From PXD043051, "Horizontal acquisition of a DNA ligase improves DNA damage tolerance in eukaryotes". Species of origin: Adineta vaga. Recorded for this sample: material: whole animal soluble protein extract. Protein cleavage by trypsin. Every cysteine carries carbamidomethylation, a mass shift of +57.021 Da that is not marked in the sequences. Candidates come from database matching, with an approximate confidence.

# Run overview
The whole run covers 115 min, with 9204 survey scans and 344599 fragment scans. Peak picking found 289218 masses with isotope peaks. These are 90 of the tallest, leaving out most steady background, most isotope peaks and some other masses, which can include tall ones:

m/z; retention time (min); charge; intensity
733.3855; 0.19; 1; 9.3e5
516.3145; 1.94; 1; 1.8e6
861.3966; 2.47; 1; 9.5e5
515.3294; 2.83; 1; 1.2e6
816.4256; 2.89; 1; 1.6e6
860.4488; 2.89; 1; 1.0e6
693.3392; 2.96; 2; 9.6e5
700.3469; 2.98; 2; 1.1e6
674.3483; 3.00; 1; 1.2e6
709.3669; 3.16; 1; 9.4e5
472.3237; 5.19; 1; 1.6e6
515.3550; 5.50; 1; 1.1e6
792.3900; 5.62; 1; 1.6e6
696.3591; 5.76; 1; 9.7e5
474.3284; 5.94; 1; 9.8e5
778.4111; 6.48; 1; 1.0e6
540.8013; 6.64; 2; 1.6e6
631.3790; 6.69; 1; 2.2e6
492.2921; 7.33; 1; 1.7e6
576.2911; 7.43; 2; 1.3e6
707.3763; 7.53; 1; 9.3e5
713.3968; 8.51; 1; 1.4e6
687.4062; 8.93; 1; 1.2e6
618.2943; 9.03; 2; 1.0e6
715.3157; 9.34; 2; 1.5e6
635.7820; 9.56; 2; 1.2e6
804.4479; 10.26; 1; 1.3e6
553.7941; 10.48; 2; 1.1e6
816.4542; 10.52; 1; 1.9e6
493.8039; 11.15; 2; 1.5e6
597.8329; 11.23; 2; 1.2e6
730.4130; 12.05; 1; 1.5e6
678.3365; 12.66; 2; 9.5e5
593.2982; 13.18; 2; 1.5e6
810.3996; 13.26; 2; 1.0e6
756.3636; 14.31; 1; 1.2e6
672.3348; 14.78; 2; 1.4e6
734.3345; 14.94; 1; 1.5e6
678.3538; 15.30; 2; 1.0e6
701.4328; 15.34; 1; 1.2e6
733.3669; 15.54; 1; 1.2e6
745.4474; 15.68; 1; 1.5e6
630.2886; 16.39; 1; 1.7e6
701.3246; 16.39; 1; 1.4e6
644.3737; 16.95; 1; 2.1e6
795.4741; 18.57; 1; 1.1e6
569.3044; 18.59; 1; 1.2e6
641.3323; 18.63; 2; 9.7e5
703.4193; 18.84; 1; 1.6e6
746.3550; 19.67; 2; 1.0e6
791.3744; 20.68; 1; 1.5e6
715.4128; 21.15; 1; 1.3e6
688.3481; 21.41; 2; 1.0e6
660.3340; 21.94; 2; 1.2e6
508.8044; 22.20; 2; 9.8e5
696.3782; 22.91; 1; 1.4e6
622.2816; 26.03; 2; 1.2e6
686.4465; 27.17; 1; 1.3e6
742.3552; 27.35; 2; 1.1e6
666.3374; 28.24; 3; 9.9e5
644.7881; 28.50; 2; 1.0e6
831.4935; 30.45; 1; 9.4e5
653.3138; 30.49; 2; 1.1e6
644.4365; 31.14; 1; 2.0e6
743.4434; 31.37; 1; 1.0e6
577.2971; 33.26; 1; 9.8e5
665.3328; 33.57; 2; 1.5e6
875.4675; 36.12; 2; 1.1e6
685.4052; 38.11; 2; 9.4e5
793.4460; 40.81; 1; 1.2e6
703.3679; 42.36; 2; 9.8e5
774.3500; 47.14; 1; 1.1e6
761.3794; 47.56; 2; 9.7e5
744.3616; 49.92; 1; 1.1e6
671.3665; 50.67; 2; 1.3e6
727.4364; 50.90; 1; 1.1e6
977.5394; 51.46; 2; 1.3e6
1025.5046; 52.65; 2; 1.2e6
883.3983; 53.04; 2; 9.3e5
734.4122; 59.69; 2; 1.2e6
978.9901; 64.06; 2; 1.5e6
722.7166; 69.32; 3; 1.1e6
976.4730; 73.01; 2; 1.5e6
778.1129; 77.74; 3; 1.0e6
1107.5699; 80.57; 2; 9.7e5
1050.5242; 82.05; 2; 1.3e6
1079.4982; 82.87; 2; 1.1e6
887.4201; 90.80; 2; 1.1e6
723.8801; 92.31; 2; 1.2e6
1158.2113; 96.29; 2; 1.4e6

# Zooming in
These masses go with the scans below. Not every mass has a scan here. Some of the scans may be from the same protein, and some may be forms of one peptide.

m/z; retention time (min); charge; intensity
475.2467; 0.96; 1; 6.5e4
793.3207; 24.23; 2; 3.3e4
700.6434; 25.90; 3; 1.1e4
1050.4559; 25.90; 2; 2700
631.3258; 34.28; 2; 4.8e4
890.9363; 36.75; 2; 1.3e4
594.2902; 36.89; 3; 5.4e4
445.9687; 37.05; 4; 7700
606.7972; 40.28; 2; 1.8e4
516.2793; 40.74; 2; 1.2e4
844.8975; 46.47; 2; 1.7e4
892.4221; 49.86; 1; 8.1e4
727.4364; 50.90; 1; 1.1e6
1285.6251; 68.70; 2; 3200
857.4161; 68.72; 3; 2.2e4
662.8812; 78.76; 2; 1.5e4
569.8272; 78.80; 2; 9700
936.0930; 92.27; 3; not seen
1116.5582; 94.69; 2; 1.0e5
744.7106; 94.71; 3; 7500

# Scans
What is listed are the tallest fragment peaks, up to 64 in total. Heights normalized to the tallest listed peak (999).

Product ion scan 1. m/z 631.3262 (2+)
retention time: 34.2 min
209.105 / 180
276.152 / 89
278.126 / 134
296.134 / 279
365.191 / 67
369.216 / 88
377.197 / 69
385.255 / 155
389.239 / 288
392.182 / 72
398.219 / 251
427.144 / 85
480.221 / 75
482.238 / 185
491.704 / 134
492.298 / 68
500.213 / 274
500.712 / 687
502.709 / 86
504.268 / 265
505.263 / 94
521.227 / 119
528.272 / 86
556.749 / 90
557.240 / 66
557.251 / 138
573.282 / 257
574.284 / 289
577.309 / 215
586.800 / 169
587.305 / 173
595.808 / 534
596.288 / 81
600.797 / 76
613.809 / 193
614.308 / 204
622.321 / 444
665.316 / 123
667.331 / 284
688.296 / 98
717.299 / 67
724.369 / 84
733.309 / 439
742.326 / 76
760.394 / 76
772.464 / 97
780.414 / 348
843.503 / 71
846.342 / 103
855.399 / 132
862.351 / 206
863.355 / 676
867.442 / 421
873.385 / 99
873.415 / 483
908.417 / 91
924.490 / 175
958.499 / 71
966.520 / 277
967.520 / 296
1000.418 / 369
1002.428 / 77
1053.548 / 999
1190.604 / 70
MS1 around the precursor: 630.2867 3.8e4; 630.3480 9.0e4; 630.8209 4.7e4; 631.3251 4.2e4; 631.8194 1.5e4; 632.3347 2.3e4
Suggested sequence: AHSVSLYDLEK
Probability correct: 75%
Assigned peaks: b2 209.105, y2 276.152, b3-H2O 278.126, b3 296.134, b4-H2O 377.197, y3 389.239, internal-LYD 392.182, b5 482.238, y4 504.268, internal-YDLE 521.227, b6-H2O 577.309, y10-H2O 2+ 586.800, y10-H2O 2+ iso1 587.305, y10 2+ 595.808, parent-H2O 2+ 622.321, y5 667.331, y6 780.414, b8-H2O 855.399, y7 867.442, b8 873.415, y8 966.520, y8 iso1 967.520, y9 1053.548, y10 1190.604

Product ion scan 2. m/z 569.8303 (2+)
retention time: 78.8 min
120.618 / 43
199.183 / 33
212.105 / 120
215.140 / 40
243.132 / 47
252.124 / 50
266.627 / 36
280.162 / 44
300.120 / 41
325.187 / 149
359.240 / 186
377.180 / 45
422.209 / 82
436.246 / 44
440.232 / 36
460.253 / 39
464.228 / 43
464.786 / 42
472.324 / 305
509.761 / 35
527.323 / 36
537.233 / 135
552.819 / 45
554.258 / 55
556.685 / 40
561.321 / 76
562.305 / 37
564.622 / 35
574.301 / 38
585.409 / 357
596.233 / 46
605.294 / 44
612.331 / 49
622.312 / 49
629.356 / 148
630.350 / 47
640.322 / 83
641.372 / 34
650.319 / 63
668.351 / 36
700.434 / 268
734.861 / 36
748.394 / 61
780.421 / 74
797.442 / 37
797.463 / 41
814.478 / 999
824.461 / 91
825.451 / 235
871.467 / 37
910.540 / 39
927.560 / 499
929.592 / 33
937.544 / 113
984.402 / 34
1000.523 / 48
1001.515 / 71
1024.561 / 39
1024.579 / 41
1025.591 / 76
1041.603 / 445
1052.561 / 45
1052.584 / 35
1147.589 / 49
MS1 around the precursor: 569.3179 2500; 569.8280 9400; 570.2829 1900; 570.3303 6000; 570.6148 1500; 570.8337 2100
Suggested sequence: PNINDILALR
Probability correct: 99%
Source protein: Uncharacterized protein (BJG266_LOCUS876, A0A813S9A5, Adineta steineri)
Assigned peaks: b2 212.105, b3 325.187, y3 359.240, y4 472.324, b5-NH3 537.233, b5 554.258, parent-NH3 2+ 561.321, y5 585.409, b6-NH3 650.319, y6 700.434, b7 780.421, y7 814.478, y8-NH3 910.540, y8 927.560, y9-NH3 1024.579, y9 1041.603

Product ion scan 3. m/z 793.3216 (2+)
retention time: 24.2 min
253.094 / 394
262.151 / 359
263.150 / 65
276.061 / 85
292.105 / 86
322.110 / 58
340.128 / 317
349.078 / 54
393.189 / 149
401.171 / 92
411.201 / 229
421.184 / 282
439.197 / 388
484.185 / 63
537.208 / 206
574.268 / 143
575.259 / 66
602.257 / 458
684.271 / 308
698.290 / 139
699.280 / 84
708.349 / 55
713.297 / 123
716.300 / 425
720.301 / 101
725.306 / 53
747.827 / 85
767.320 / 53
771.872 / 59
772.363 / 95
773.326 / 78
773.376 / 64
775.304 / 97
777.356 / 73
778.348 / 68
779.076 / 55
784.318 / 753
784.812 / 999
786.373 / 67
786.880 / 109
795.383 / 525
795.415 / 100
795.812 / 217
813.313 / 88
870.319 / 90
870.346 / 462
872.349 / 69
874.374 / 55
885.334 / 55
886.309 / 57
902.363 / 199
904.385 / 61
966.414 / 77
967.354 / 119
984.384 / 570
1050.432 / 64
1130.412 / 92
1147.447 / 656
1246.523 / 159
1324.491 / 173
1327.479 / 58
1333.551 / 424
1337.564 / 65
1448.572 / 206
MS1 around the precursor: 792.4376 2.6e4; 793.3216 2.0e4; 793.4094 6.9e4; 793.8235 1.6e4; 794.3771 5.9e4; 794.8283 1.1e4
Suggested sequence: HDSVYNGEFCDSR
Probability correct: 99%
Source protein: alpha-L-rhamnosidase (XAT740_LOCUS38207, A0A815RH63, Adineta ricciae)
Assigned peaks: b2 253.094, y2 262.151, b3-H2O 322.110, b3 340.128, a4 411.201, b4-H2O 421.184, b4 439.197, y8-NH3 2+ 484.185, y4 537.208, b5 602.257, y5 684.271, b6-H2O 698.290, b6-NH3 699.280, b6 716.300, b7 773.326, parent-H2O 2+ 784.318, parent-NH3 2+ 784.812, y6 813.313, y7 870.346, a8 874.374, b8-NH3 885.334, b8 902.363, y8-NH3 967.354, y8 984.384, y9-NH3 1130.412, y9 1147.447, y10 1246.523, b11 1324.491, y11 1333.551, y12 1448.572

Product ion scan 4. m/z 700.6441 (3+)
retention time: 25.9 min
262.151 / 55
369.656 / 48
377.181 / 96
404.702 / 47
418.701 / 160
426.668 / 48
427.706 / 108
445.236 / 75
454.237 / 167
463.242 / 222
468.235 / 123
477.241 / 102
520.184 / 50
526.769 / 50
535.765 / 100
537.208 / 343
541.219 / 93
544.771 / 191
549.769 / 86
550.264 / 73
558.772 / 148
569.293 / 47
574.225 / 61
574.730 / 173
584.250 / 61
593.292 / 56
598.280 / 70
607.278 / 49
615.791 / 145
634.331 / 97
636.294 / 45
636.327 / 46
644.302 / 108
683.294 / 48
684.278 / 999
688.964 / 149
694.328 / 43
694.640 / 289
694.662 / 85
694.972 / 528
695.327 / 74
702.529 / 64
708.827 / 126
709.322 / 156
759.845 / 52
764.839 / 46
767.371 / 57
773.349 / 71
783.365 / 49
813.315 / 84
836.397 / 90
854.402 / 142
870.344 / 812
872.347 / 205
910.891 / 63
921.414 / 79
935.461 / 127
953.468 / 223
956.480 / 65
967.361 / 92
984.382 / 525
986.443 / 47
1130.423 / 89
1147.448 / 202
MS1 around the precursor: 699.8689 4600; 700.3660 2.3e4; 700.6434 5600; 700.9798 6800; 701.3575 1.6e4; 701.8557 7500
Relative to scan 3, this peptide measures about 514.28 Da heavier. The peaks in common include scan 3's y2, y4, y5, y6, y7, y8 and y9. Moved by the same mass: scan 3's b2 to 767.371 (b7 here), b3 to 854.402 (b8 here), b4 to 953.468 (b9 here).
Suggested sequence: EGSIKHDSVYNGEFCDSR
Probability correct: 99%
Source protein: alpha-L-rhamnosidase (XAT740_LOCUS38207, A0A815RH63, Adineta ricciae)
Assigned peaks: y2 262.151, y3 377.181, b8-H2O 2+ 418.701, y7-H2O 2+ 426.668, b8 2+ 427.706, b9-H2O 2+ 468.235, b9 2+ 477.241, y4-NH3 520.184, y4 537.208, b10-H2O 2+ 549.769, b10-NH3 2+ 550.264, b10 2+ 558.772, y9 2+ 574.225, b11-NH3 2+ 607.278, b11 2+ 615.791, b6-H2O 634.331, b12 2+ 644.302, y5 684.278, parent-H2O 3+ 694.640, parent-NH3 3+ 694.972, b13 2+ 708.827, b7 767.371, b14-H2O 2+ 773.349, y6 813.315, b8-H2O 836.397, b8 854.402, y7 870.344, b16-H2O 2+ 910.891, b9-H2O 935.461, b9 953.468, y8-NH3 967.361, y8 984.382, y9-NH3 1130.423, y9 1147.448

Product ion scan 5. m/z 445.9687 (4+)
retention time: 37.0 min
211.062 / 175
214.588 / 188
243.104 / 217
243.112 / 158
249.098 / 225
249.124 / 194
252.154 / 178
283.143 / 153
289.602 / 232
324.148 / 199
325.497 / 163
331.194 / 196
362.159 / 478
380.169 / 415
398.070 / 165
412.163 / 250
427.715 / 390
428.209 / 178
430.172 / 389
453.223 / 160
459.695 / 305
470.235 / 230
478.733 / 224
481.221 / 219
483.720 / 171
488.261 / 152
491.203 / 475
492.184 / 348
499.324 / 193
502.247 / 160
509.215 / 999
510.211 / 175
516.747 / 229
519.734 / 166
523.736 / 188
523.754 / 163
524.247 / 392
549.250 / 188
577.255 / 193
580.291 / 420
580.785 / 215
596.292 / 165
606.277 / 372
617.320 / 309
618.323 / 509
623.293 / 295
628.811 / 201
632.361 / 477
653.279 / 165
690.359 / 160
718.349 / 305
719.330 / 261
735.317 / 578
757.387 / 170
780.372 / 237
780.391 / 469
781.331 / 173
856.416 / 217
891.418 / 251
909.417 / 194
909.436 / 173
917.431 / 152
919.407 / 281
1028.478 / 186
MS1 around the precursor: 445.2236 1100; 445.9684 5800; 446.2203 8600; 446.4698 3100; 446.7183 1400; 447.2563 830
Suggested sequence: HQNEIIHEYFWHK
Probability correct: 99%
Source protein: Pyruvate decarboxylase (EDS130_LOCUS2196, A0A814FSA0, Adineta ricciae)
Assigned peaks: b2-NH3 249.098, b3-H2O 362.159, b3 380.169, internal-HEY-H2O 412.163, b7-H2O 2+ 427.715, b7-NH3 2+ 428.209, internal-HEY 430.172, y3-NH3 453.223, a4 481.221, b4-H2O 491.203, b4-NH3 492.184, b4 509.215, y7 2+ 523.754, y8 2+ 580.291, y4 617.320, b6-NH3 718.349, y5 780.391, y6-H2O 891.418, y6 909.417, y7-H2O 1028.478

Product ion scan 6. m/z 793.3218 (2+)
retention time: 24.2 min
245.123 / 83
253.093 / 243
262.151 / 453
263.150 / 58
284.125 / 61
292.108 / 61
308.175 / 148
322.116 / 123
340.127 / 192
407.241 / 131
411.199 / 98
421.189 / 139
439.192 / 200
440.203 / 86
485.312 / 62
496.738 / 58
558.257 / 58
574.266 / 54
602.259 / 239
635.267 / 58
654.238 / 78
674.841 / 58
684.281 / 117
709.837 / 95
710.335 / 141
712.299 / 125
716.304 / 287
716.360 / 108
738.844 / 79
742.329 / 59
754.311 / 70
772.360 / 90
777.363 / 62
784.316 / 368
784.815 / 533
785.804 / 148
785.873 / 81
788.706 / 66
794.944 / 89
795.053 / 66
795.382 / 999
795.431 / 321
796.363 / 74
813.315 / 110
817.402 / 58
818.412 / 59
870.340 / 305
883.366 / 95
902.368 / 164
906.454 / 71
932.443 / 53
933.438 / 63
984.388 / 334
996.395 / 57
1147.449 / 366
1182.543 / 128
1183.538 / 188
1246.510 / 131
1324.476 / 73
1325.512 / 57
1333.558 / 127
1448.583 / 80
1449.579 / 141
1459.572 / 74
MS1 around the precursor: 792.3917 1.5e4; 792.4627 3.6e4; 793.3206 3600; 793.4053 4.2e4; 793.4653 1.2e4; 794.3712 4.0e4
The same precursor as scan 3 and at about the same time. Shared peaks include scan 3's y5, y6, y7, y8, y9, y10, y11 and y12.
Suggested sequence: HDSVYNGEFCDSR
Probability correct: 99%
Source protein: alpha-L-rhamnosidase (XAT740_LOCUS38207, A0A815RH63, Adineta ricciae)
Assigned peaks: y2-NH3 245.123, b2 253.093, y2 262.151, b3-H2O 322.116, b3 340.127, a4 411.199, b4-H2O 421.189, b4 439.192, a5 574.266, b5 602.259, b11-NH3 2+ 654.238, y5 684.281, b6 716.304, parent-H2O 2+ 784.316, parent-NH3 2+ 784.815, y6 813.315, y7 870.340, b8 902.368, y8 984.388, y9 1147.449, y10 1246.510, b11 1324.476, y11 1333.558, y12 1448.583, y12 iso1 1449.579

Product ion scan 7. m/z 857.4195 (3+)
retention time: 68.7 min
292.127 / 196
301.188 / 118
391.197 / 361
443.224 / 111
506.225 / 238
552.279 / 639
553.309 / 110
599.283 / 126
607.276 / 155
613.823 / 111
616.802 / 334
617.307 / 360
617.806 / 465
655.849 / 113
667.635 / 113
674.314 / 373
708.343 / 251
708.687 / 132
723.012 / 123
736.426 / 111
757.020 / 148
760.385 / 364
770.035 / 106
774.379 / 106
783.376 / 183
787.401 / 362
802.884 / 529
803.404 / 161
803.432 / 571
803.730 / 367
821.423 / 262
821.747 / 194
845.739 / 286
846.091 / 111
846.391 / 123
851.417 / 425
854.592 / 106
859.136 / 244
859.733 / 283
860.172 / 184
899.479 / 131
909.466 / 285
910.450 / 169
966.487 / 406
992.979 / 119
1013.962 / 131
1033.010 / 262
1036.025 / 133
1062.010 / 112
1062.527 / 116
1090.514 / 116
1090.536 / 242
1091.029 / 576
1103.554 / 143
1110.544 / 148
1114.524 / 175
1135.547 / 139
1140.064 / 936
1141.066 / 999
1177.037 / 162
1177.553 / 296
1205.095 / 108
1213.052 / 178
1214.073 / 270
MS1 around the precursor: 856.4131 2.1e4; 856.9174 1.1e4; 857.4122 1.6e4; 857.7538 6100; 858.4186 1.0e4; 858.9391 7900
Suggested sequence: YQVDTFKDILDEHYETLNQAK
Probability correct: 99%
Source protein: RING-type E3 ubiquitin transferase (EDS130_LOCUS16592, A0A814J4V3, Adineta ricciae)
Assigned peaks: b2 292.127, b3 391.197, y4-NH3 443.224, b4 506.225, y9 2+ 552.279, b5 607.276, y10 2+ 616.802, y10 2+ iso1 617.307, y10 2+ iso2 617.806, y11 2+ 674.314, y13 2+ 787.401, b13 2+ 802.884, y7 803.432, parent-H2O 3+ 851.417, y8 966.487, y17 2+ 1033.010, y18 2+ 1090.536, y18 2+ iso1 1091.029, y9 1103.554, b9 1110.544, y19 2+ 1140.064, b19 2+ 1177.037

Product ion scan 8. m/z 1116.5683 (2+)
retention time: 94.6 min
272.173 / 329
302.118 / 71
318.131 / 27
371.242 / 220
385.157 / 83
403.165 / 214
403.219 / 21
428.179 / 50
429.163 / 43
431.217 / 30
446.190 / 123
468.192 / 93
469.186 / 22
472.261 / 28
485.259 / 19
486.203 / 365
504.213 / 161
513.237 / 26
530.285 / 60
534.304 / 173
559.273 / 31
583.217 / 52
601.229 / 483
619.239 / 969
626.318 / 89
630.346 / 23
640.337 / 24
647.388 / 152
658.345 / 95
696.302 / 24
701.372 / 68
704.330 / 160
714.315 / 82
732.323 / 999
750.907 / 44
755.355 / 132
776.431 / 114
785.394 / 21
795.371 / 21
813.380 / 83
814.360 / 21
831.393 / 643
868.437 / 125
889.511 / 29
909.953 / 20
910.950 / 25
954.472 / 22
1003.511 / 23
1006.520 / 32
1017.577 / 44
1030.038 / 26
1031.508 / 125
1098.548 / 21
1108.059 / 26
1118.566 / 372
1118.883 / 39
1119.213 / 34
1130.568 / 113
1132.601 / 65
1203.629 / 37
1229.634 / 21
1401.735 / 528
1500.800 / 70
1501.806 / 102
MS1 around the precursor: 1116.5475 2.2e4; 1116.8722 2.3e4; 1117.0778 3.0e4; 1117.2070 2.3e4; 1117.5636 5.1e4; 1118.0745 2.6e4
Suggested sequence: MQQTDNIPTADQIELYVPR
Probability correct: 90%
Source protein: RING-type E3 ubiquitin transferase (EDS130_LOCUS16592, A0A814J4V3, Adineta ricciae)
Assigned peaks: y2 272.173, y3 371.242, y4 534.304, internal-PTADQI 626.318, y5 647.388, y12 2+ 701.372, y6 776.431, y7 889.511, y8 1017.577, y9 1132.601, y10 1203.629, y12 1401.735

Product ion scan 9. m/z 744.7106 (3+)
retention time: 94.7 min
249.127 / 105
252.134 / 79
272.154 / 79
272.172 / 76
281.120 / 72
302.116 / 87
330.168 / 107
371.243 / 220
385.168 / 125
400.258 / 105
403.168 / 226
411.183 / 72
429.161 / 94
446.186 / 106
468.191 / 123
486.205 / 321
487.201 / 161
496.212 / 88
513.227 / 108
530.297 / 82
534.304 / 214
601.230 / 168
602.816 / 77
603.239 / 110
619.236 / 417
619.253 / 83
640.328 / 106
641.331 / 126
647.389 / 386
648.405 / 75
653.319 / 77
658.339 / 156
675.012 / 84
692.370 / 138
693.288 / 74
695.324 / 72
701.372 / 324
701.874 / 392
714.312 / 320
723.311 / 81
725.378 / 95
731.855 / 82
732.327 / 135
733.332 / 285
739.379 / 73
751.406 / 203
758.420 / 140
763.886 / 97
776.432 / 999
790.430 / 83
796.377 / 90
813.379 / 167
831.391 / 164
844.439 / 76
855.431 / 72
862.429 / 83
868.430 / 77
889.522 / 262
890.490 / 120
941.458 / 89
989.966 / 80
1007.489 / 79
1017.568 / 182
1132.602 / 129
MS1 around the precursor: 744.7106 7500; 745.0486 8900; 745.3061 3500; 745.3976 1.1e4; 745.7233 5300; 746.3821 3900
The same neutral mass as scan 8, at another charge and at about the same time. The peaks in common include scan 8's y3, y4, y5, y6, y7, y8, y9 and y12 2+.
Suggested sequence: MQQTDNIPTADQIELYVPR
Probability correct: 99%
Source protein: RING-type E3 ubiquitin transferase (EDS130_LOCUS16592, A0A814J4V3, Adineta ricciae)
Assigned peaks: y2 272.172, y3 371.243, internal-PTADQ 513.227, y4 534.304, y5 647.389, y17 3+ 658.339, y12-H2O 2+ 692.370, y12 2+ 701.372, y12 2+ iso1 701.874, y6-H2O 758.420, y6 776.432, y7 889.522, y8 1017.568, y9 1132.602

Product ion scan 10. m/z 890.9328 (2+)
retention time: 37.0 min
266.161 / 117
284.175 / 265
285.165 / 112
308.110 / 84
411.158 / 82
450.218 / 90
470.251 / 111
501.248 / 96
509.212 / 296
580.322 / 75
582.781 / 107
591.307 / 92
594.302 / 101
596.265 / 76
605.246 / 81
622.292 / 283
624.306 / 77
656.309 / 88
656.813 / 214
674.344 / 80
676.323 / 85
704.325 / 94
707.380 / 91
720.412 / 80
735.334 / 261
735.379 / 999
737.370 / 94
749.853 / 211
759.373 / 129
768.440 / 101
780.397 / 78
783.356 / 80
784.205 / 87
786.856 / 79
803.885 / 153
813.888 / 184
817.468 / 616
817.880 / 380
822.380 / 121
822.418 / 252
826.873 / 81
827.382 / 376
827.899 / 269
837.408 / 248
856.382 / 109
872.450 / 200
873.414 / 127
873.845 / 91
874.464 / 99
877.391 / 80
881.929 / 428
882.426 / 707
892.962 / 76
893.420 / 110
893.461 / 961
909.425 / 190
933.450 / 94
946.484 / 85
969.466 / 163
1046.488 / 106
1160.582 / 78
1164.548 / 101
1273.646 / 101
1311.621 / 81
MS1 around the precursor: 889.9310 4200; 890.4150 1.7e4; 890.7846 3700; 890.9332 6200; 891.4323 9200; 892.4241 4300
The same neutral mass as scan 5, at another charge and at about the same time. The peaks in common include that scan's b4, y5 and y6.
Suggested sequence: HQNEIIHEYFWHK
Probability correct: 99%
Source protein: Pyruvate decarboxylase (EDS130_LOCUS2196, A0A814FSA0, Adineta ricciae)
Assigned peaks: y2-H2O 266.161, y2 284.175, y3 470.251, b8 2+ 501.248, b4 509.212, b9 2+ 582.781, a5 594.302, b5 622.292, b10 2+ 656.309, b6 735.379, y11-NH3 2+ 749.853, y5 780.397, y12-NH3 2+ 813.888, b12 2+ 817.880, b7 872.450, parent-H2O 2+ 881.929, parent-NH3 2+ 882.426, y6 909.425, y7 1046.488, b9 1164.548, b10 1311.621

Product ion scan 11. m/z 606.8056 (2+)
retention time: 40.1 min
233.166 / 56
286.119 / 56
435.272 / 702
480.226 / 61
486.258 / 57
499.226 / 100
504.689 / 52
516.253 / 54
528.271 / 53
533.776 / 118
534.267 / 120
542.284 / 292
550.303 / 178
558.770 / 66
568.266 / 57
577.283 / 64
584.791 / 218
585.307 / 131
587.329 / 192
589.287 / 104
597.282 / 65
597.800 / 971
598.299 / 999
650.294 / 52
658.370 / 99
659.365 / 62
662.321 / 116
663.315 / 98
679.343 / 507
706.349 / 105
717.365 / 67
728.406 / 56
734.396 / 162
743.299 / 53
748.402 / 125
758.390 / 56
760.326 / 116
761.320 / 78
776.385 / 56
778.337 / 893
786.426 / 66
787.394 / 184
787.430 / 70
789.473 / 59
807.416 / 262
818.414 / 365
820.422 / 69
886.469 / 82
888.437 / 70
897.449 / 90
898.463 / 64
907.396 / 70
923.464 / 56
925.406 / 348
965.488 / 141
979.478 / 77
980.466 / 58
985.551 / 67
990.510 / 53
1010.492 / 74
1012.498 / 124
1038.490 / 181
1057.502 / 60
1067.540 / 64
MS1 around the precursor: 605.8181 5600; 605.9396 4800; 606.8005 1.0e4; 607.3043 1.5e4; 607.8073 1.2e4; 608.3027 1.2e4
Suggested sequence: not identified

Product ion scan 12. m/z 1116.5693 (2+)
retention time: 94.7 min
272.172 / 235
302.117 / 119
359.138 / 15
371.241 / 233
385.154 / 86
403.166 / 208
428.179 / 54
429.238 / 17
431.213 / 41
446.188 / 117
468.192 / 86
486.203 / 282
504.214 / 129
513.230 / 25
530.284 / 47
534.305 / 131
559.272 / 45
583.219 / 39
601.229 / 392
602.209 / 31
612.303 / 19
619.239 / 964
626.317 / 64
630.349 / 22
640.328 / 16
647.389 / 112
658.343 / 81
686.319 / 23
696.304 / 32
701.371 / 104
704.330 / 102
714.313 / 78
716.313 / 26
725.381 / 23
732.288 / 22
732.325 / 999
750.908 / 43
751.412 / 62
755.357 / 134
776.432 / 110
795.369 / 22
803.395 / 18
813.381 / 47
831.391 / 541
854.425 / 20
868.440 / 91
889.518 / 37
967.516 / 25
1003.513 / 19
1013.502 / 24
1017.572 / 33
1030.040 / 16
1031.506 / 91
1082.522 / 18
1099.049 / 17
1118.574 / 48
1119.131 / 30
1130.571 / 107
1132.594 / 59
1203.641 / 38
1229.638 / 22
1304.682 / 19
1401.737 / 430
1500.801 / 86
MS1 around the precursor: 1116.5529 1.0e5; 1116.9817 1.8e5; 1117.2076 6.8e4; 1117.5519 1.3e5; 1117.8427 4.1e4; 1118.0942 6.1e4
Same precursor as scan 8 and at about the same time. Shared peaks include scan 8's y5, y6, y7, y8, y9, y10, y12 and y12 2+.
Suggested sequence: MQQTDNIPTADQIELYVPR
Probability correct: 90%
Source protein: RING-type E3 ubiquitin transferase (EDS130_LOCUS16592, A0A814J4V3, Adineta ricciae)
Assigned peaks: y2 272.172, y3 371.241, internal-PTADQ 513.230, y4 534.305, internal-PTADQI 626.317, y5 647.389, y12 2+ 701.371, y6 776.432, y7 889.518, y8 1017.572, y9 1132.594, y10 1203.641, y11 1304.682, y12 1401.737

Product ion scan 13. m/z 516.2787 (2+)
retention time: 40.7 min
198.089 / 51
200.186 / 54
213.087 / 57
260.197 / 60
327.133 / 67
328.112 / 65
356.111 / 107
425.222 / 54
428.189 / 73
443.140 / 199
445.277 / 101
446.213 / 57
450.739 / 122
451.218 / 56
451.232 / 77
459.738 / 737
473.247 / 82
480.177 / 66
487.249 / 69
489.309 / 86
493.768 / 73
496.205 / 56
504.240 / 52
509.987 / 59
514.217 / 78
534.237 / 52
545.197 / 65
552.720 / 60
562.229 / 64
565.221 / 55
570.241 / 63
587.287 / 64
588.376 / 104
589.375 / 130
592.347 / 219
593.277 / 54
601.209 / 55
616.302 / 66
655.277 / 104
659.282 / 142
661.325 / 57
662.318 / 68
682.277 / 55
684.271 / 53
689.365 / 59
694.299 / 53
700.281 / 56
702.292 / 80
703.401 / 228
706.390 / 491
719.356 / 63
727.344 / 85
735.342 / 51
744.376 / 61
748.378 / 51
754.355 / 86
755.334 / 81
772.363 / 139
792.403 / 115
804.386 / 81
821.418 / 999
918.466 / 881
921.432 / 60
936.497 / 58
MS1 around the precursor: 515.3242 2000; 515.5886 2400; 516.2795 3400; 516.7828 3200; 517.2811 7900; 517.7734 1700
Suggested sequence: LPDNFGQLK
Probability correct: 99%
Source protein: Uncharacterized protein (BJG266_LOCUS876, A0A813S9A5, Adineta steineri)
Assigned peaks: internal-PD 213.087, y2 260.197, internal-PDN 327.133, y4 445.277, y8 2+ 459.738, b5 587.287, y5 592.347, internal-PDNFGQ 659.282, y6-NH3 689.365, y6 706.390, b7-H2O 754.355, b7-NH3 755.334, b7 772.363, y7-NH3 804.386, y7 821.418, y8 918.466

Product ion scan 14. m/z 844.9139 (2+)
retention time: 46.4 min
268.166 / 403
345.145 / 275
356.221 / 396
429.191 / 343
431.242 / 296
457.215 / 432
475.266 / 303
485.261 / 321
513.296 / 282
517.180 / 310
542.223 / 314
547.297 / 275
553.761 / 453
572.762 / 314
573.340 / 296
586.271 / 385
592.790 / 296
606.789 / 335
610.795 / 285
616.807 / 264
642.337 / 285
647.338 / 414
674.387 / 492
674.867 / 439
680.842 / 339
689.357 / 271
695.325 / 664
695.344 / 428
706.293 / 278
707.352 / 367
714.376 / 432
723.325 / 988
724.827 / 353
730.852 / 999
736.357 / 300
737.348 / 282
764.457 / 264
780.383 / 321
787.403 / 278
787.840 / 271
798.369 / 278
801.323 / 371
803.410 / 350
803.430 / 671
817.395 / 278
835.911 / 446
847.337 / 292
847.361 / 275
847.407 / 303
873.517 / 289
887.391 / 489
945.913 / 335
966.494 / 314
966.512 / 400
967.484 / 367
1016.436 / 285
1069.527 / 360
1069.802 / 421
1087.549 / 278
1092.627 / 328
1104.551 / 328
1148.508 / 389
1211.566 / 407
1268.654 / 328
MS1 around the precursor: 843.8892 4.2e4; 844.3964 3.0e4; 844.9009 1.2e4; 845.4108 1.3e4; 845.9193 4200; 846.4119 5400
Against scan 7, the neutral mass is about 881.42 Da lighter. Shared peaks include scan 7's y7, y8, y10 2+ and y13 2+.
Suggested sequence: DILDEHYETLNQAK
Probability correct: 99%
Source protein: RING-type E3 ubiquitin transferase (EDS130_LOCUS16592, A0A814J4V3, Adineta ricciae)
Assigned peaks: y5 573.340, b5 586.271, y10 2+ 616.807, y6 674.387, a6 695.344, b6 723.325, y12 2+ 730.852, y13 2+ 787.403, y7 803.430, parent-H2O 2+ 835.911, y8 966.494, b10-H2O 1211.566

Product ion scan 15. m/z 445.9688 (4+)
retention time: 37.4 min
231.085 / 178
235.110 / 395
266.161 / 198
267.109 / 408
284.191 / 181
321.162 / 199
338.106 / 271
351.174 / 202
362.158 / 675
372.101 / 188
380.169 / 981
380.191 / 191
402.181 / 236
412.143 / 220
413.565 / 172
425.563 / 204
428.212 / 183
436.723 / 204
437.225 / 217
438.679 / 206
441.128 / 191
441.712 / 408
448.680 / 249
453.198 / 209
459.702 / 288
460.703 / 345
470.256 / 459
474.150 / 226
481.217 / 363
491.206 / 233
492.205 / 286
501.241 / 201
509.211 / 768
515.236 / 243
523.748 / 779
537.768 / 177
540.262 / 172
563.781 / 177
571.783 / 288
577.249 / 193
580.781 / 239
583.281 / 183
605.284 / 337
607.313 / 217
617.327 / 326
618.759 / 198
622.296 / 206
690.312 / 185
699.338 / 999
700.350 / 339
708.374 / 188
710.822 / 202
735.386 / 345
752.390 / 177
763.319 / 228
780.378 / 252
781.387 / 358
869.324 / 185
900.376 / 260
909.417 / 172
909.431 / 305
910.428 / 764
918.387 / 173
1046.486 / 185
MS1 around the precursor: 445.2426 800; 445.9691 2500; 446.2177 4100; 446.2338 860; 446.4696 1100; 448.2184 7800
Same precursor as scan 5 and at about the same time. Recurring here: scan 5's b3, b4, y4, y5, y6 and y7 2+.
Suggested sequence: HQNEIIHEYFWHK
Probability correct: 99%
Source protein: Pyruvate decarboxylase (EDS130_LOCUS2196, A0A814FSA0, Adineta ricciae)
Assigned peaks: y2-H2O 266.161, b3-H2O 362.158, b3 380.169, internal-IHE 380.191, b7-NH3 2+ 428.212, b7 2+ 436.723, b7 2+ iso1 437.225, parent-NH3 4+ 441.712, y3 470.256, a4 481.217, b4-H2O 491.206, b8 2+ 501.241, b4 509.211, y7-NH3 2+ 515.236, y7 2+ 523.748, y8-NH3 2+ 571.783, y4 617.327, b5 622.296, b6 735.386, y5 780.378, y6 909.431, y7 1046.486

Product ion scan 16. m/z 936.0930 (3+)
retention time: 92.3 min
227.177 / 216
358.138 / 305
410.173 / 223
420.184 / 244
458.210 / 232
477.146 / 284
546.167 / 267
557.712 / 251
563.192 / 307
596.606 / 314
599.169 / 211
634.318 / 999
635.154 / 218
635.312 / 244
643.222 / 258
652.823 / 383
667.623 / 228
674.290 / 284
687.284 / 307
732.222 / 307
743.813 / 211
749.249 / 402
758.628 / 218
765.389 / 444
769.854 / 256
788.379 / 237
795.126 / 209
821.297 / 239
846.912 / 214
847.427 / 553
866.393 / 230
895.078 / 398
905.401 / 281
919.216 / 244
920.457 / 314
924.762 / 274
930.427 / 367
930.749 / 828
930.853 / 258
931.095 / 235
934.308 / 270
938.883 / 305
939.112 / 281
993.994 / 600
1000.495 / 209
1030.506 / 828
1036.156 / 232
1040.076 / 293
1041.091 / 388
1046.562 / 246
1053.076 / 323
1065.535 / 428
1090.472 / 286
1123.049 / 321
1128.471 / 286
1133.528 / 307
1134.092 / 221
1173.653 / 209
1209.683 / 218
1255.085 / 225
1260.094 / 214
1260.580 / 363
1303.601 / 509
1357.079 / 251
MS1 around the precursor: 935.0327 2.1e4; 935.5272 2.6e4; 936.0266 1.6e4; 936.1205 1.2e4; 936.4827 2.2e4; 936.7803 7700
Suggested sequence: SNSNCDAAFFYLLCLSTGHPFEGAK
Probability correct: 90%
Source protein: PIN domain-containing protein (XAT740_LOCUS2822, A0A813SL44, Adineta ricciae)
Assigned peaks: internal-FFY 458.210, b5-NH3 546.167, b5 563.192, b7-NH3 732.222, b7 749.249, y14 2+ 765.389, y15 2+ 846.912, y16 2+ 920.457, parent-NH3 3+ 930.427, y17 2+ 993.994, y10 1030.506, y12 1303.601

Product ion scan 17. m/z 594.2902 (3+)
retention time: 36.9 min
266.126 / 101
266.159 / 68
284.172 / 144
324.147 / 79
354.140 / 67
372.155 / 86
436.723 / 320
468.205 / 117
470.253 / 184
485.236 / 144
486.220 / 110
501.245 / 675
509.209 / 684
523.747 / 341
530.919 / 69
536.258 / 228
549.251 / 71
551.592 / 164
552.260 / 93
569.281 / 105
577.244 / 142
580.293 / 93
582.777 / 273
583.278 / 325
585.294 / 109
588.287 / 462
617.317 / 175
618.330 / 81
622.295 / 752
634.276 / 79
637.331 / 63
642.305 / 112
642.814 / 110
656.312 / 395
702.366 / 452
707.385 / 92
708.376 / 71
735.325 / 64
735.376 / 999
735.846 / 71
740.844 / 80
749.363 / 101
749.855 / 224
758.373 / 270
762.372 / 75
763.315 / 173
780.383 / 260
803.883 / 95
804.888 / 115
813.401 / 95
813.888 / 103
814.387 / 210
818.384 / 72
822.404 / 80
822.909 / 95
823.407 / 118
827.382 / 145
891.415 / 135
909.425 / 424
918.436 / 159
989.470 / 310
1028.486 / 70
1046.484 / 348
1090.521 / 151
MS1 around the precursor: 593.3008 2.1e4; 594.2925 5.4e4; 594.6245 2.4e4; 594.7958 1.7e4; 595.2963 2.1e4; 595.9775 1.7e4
Same neutral mass as scan 10, in a different charge state and at about the same time. Recurring here: scan 10's b8 2+, b9 2+, b10 2+, y2, y3, y5, y6 and y7.
Suggested sequence: HQNEIIHEYFWHK
Probability correct: 99%
Source protein: Pyruvate decarboxylase (EDS130_LOCUS2196, A0A814FSA0, Adineta ricciae)
Assigned peaks: b2 266.126, y2 284.172, internal-WH 324.147, internal-QNE-H2O 354.140, internal-QNE 372.155, b7 2+ 436.723, y3 470.253, internal-QNEI 485.236, b8 2+ 501.245, b4 509.209, y7 2+ 523.747, internal-HEYF 577.244, y8 2+ 580.293, b9 2+ 582.777, b9 2+ iso1 583.278, parent-H2O 3+ 588.287, y4 617.317, b5 622.295, internal-YFWH 634.276, b10 2+ 656.312, a6 707.385, b6 735.376, b11-NH3 2+ 740.844, y11-NH3 2+ 749.855, y11 2+ 758.373, y5 780.383, y12-H2O 2+ 813.401, y12-NH3 2+ 813.888, y12 2+ 822.404, y12 2+ iso1 822.909, y12 2+ iso2 823.407, y6-H2O 891.415, y6 909.425, y7-H2O 1028.486, y7 1046.484

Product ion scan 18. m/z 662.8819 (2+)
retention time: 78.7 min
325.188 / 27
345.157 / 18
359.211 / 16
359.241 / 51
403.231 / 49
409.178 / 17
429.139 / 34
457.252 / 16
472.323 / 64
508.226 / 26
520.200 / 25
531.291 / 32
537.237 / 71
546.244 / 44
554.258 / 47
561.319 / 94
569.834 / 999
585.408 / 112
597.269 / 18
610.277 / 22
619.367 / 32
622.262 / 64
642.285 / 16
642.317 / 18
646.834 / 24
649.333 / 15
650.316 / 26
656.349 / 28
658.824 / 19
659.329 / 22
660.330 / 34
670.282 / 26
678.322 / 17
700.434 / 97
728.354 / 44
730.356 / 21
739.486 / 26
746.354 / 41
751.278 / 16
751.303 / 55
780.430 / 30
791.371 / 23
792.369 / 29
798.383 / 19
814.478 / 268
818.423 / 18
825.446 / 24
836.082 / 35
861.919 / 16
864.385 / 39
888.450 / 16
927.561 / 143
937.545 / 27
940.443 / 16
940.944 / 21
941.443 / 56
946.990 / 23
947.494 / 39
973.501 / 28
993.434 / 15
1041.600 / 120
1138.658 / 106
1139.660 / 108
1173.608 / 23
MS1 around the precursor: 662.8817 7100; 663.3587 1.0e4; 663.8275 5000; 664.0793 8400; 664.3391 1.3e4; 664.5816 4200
Compared with scan 2, the neutral mass is about 186.10 Da heavier. Recurring here: scan 2's y3, y4, y5, y6, y7, y8 and y9.
Suggested sequence: SVPNINDILALR
Probability correct: 99%
Source protein: Uncharacterized protein (BJG266_LOCUS876, A0A813S9A5, Adineta steineri)
Assigned peaks: internal-PNI 325.188, y3 359.241, y4 472.323, internal-PNIND 554.258, y10-NH3 2+ 561.319, y10 2+ 569.834, y5 585.408, y11 2+ 619.367, y6 700.434, y7 814.478, y8 927.561, y9 1041.600, y10 1138.658, y10 iso1 1139.660

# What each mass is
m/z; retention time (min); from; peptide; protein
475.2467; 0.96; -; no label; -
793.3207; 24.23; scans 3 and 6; HDSVYNGEFCDSR; alpha-L-rhamnosidase (A0A815RH63)
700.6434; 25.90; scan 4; EGSIKHDSVYNGEFCDSR; alpha-L-rhamnosidase (A0A815RH63)
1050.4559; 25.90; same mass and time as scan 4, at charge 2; EGSIKHDSVYNGEFCDSR; alpha-L-rhamnosidase (A0A815RH63)
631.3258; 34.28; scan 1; AHSVSLYDLEK (uncertain); -
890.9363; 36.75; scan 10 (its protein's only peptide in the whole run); HQNEIIHEYFWHK; Pyruvate decarboxylase (A0A814FSA0) (rests on one peptide)
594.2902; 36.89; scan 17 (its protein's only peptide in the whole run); HQNEIIHEYFWHK; Pyruvate decarboxylase (A0A814FSA0) (rests on one peptide)
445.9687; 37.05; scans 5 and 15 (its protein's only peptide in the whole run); HQNEIIHEYFWHK; Pyruvate decarboxylase (A0A814FSA0) (rests on one peptide)
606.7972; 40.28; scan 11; no label; -
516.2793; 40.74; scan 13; LPDNFGQLK; Uncharacterized protein (A0A813S9A5)
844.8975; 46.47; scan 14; DILDEHYETLNQAK; RING-type E3 ubiquitin transferase (A0A814J4V3)
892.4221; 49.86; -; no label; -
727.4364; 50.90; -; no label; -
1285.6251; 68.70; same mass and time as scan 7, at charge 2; YQVDTFKDILDEHYETLNQAK; RING-type E3 ubiquitin transferase (A0A814J4V3)
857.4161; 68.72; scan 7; YQVDTFKDILDEHYETLNQAK; RING-type E3 ubiquitin transferase (A0A814J4V3)
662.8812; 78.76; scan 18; SVPNINDILALR; Uncharacterized protein (A0A813S9A5)
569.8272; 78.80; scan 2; PNINDILALR; Uncharacterized protein (A0A813S9A5)
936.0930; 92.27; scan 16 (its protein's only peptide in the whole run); SNSNCDAAFFYLLCLSTGHPFEGAK; PIN domain-containing protein (A0A813SL44) (rests on one peptide)
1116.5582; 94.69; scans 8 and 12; MQQTDNIPTADQIELYVPR; RING-type E3 ubiquitin transferase (A0A814J4V3)
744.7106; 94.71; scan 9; MQQTDNIPTADQIELYVPR; RING-type E3 ubiquitin transferase (A0A814J4V3)

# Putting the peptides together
- Scans 2, 13 and 18: 3 peptides of Uncharacterized protein (BJG266_LOCUS876, A0A813S9A5, Adineta steineri). These scans cover residues 28-39 and 71-79 of its 274 residues.
- Scans 3, 4 and 6: 2 peptides of alpha-L-rhamnosidase (XAT740_LOCUS38207, A0A815RH63, Adineta ricciae). These scans cover residues 288-305 of its 976 residues.
- Scans 7, 8, 9, 12 and 14: 3 peptides of RING-type E3 ubiquitin transferase (EDS130_LOCUS16592, A0A814J4V3, Adineta ricciae). These scans cover residues 1-19 and 1055-1075 of its 1527 residues.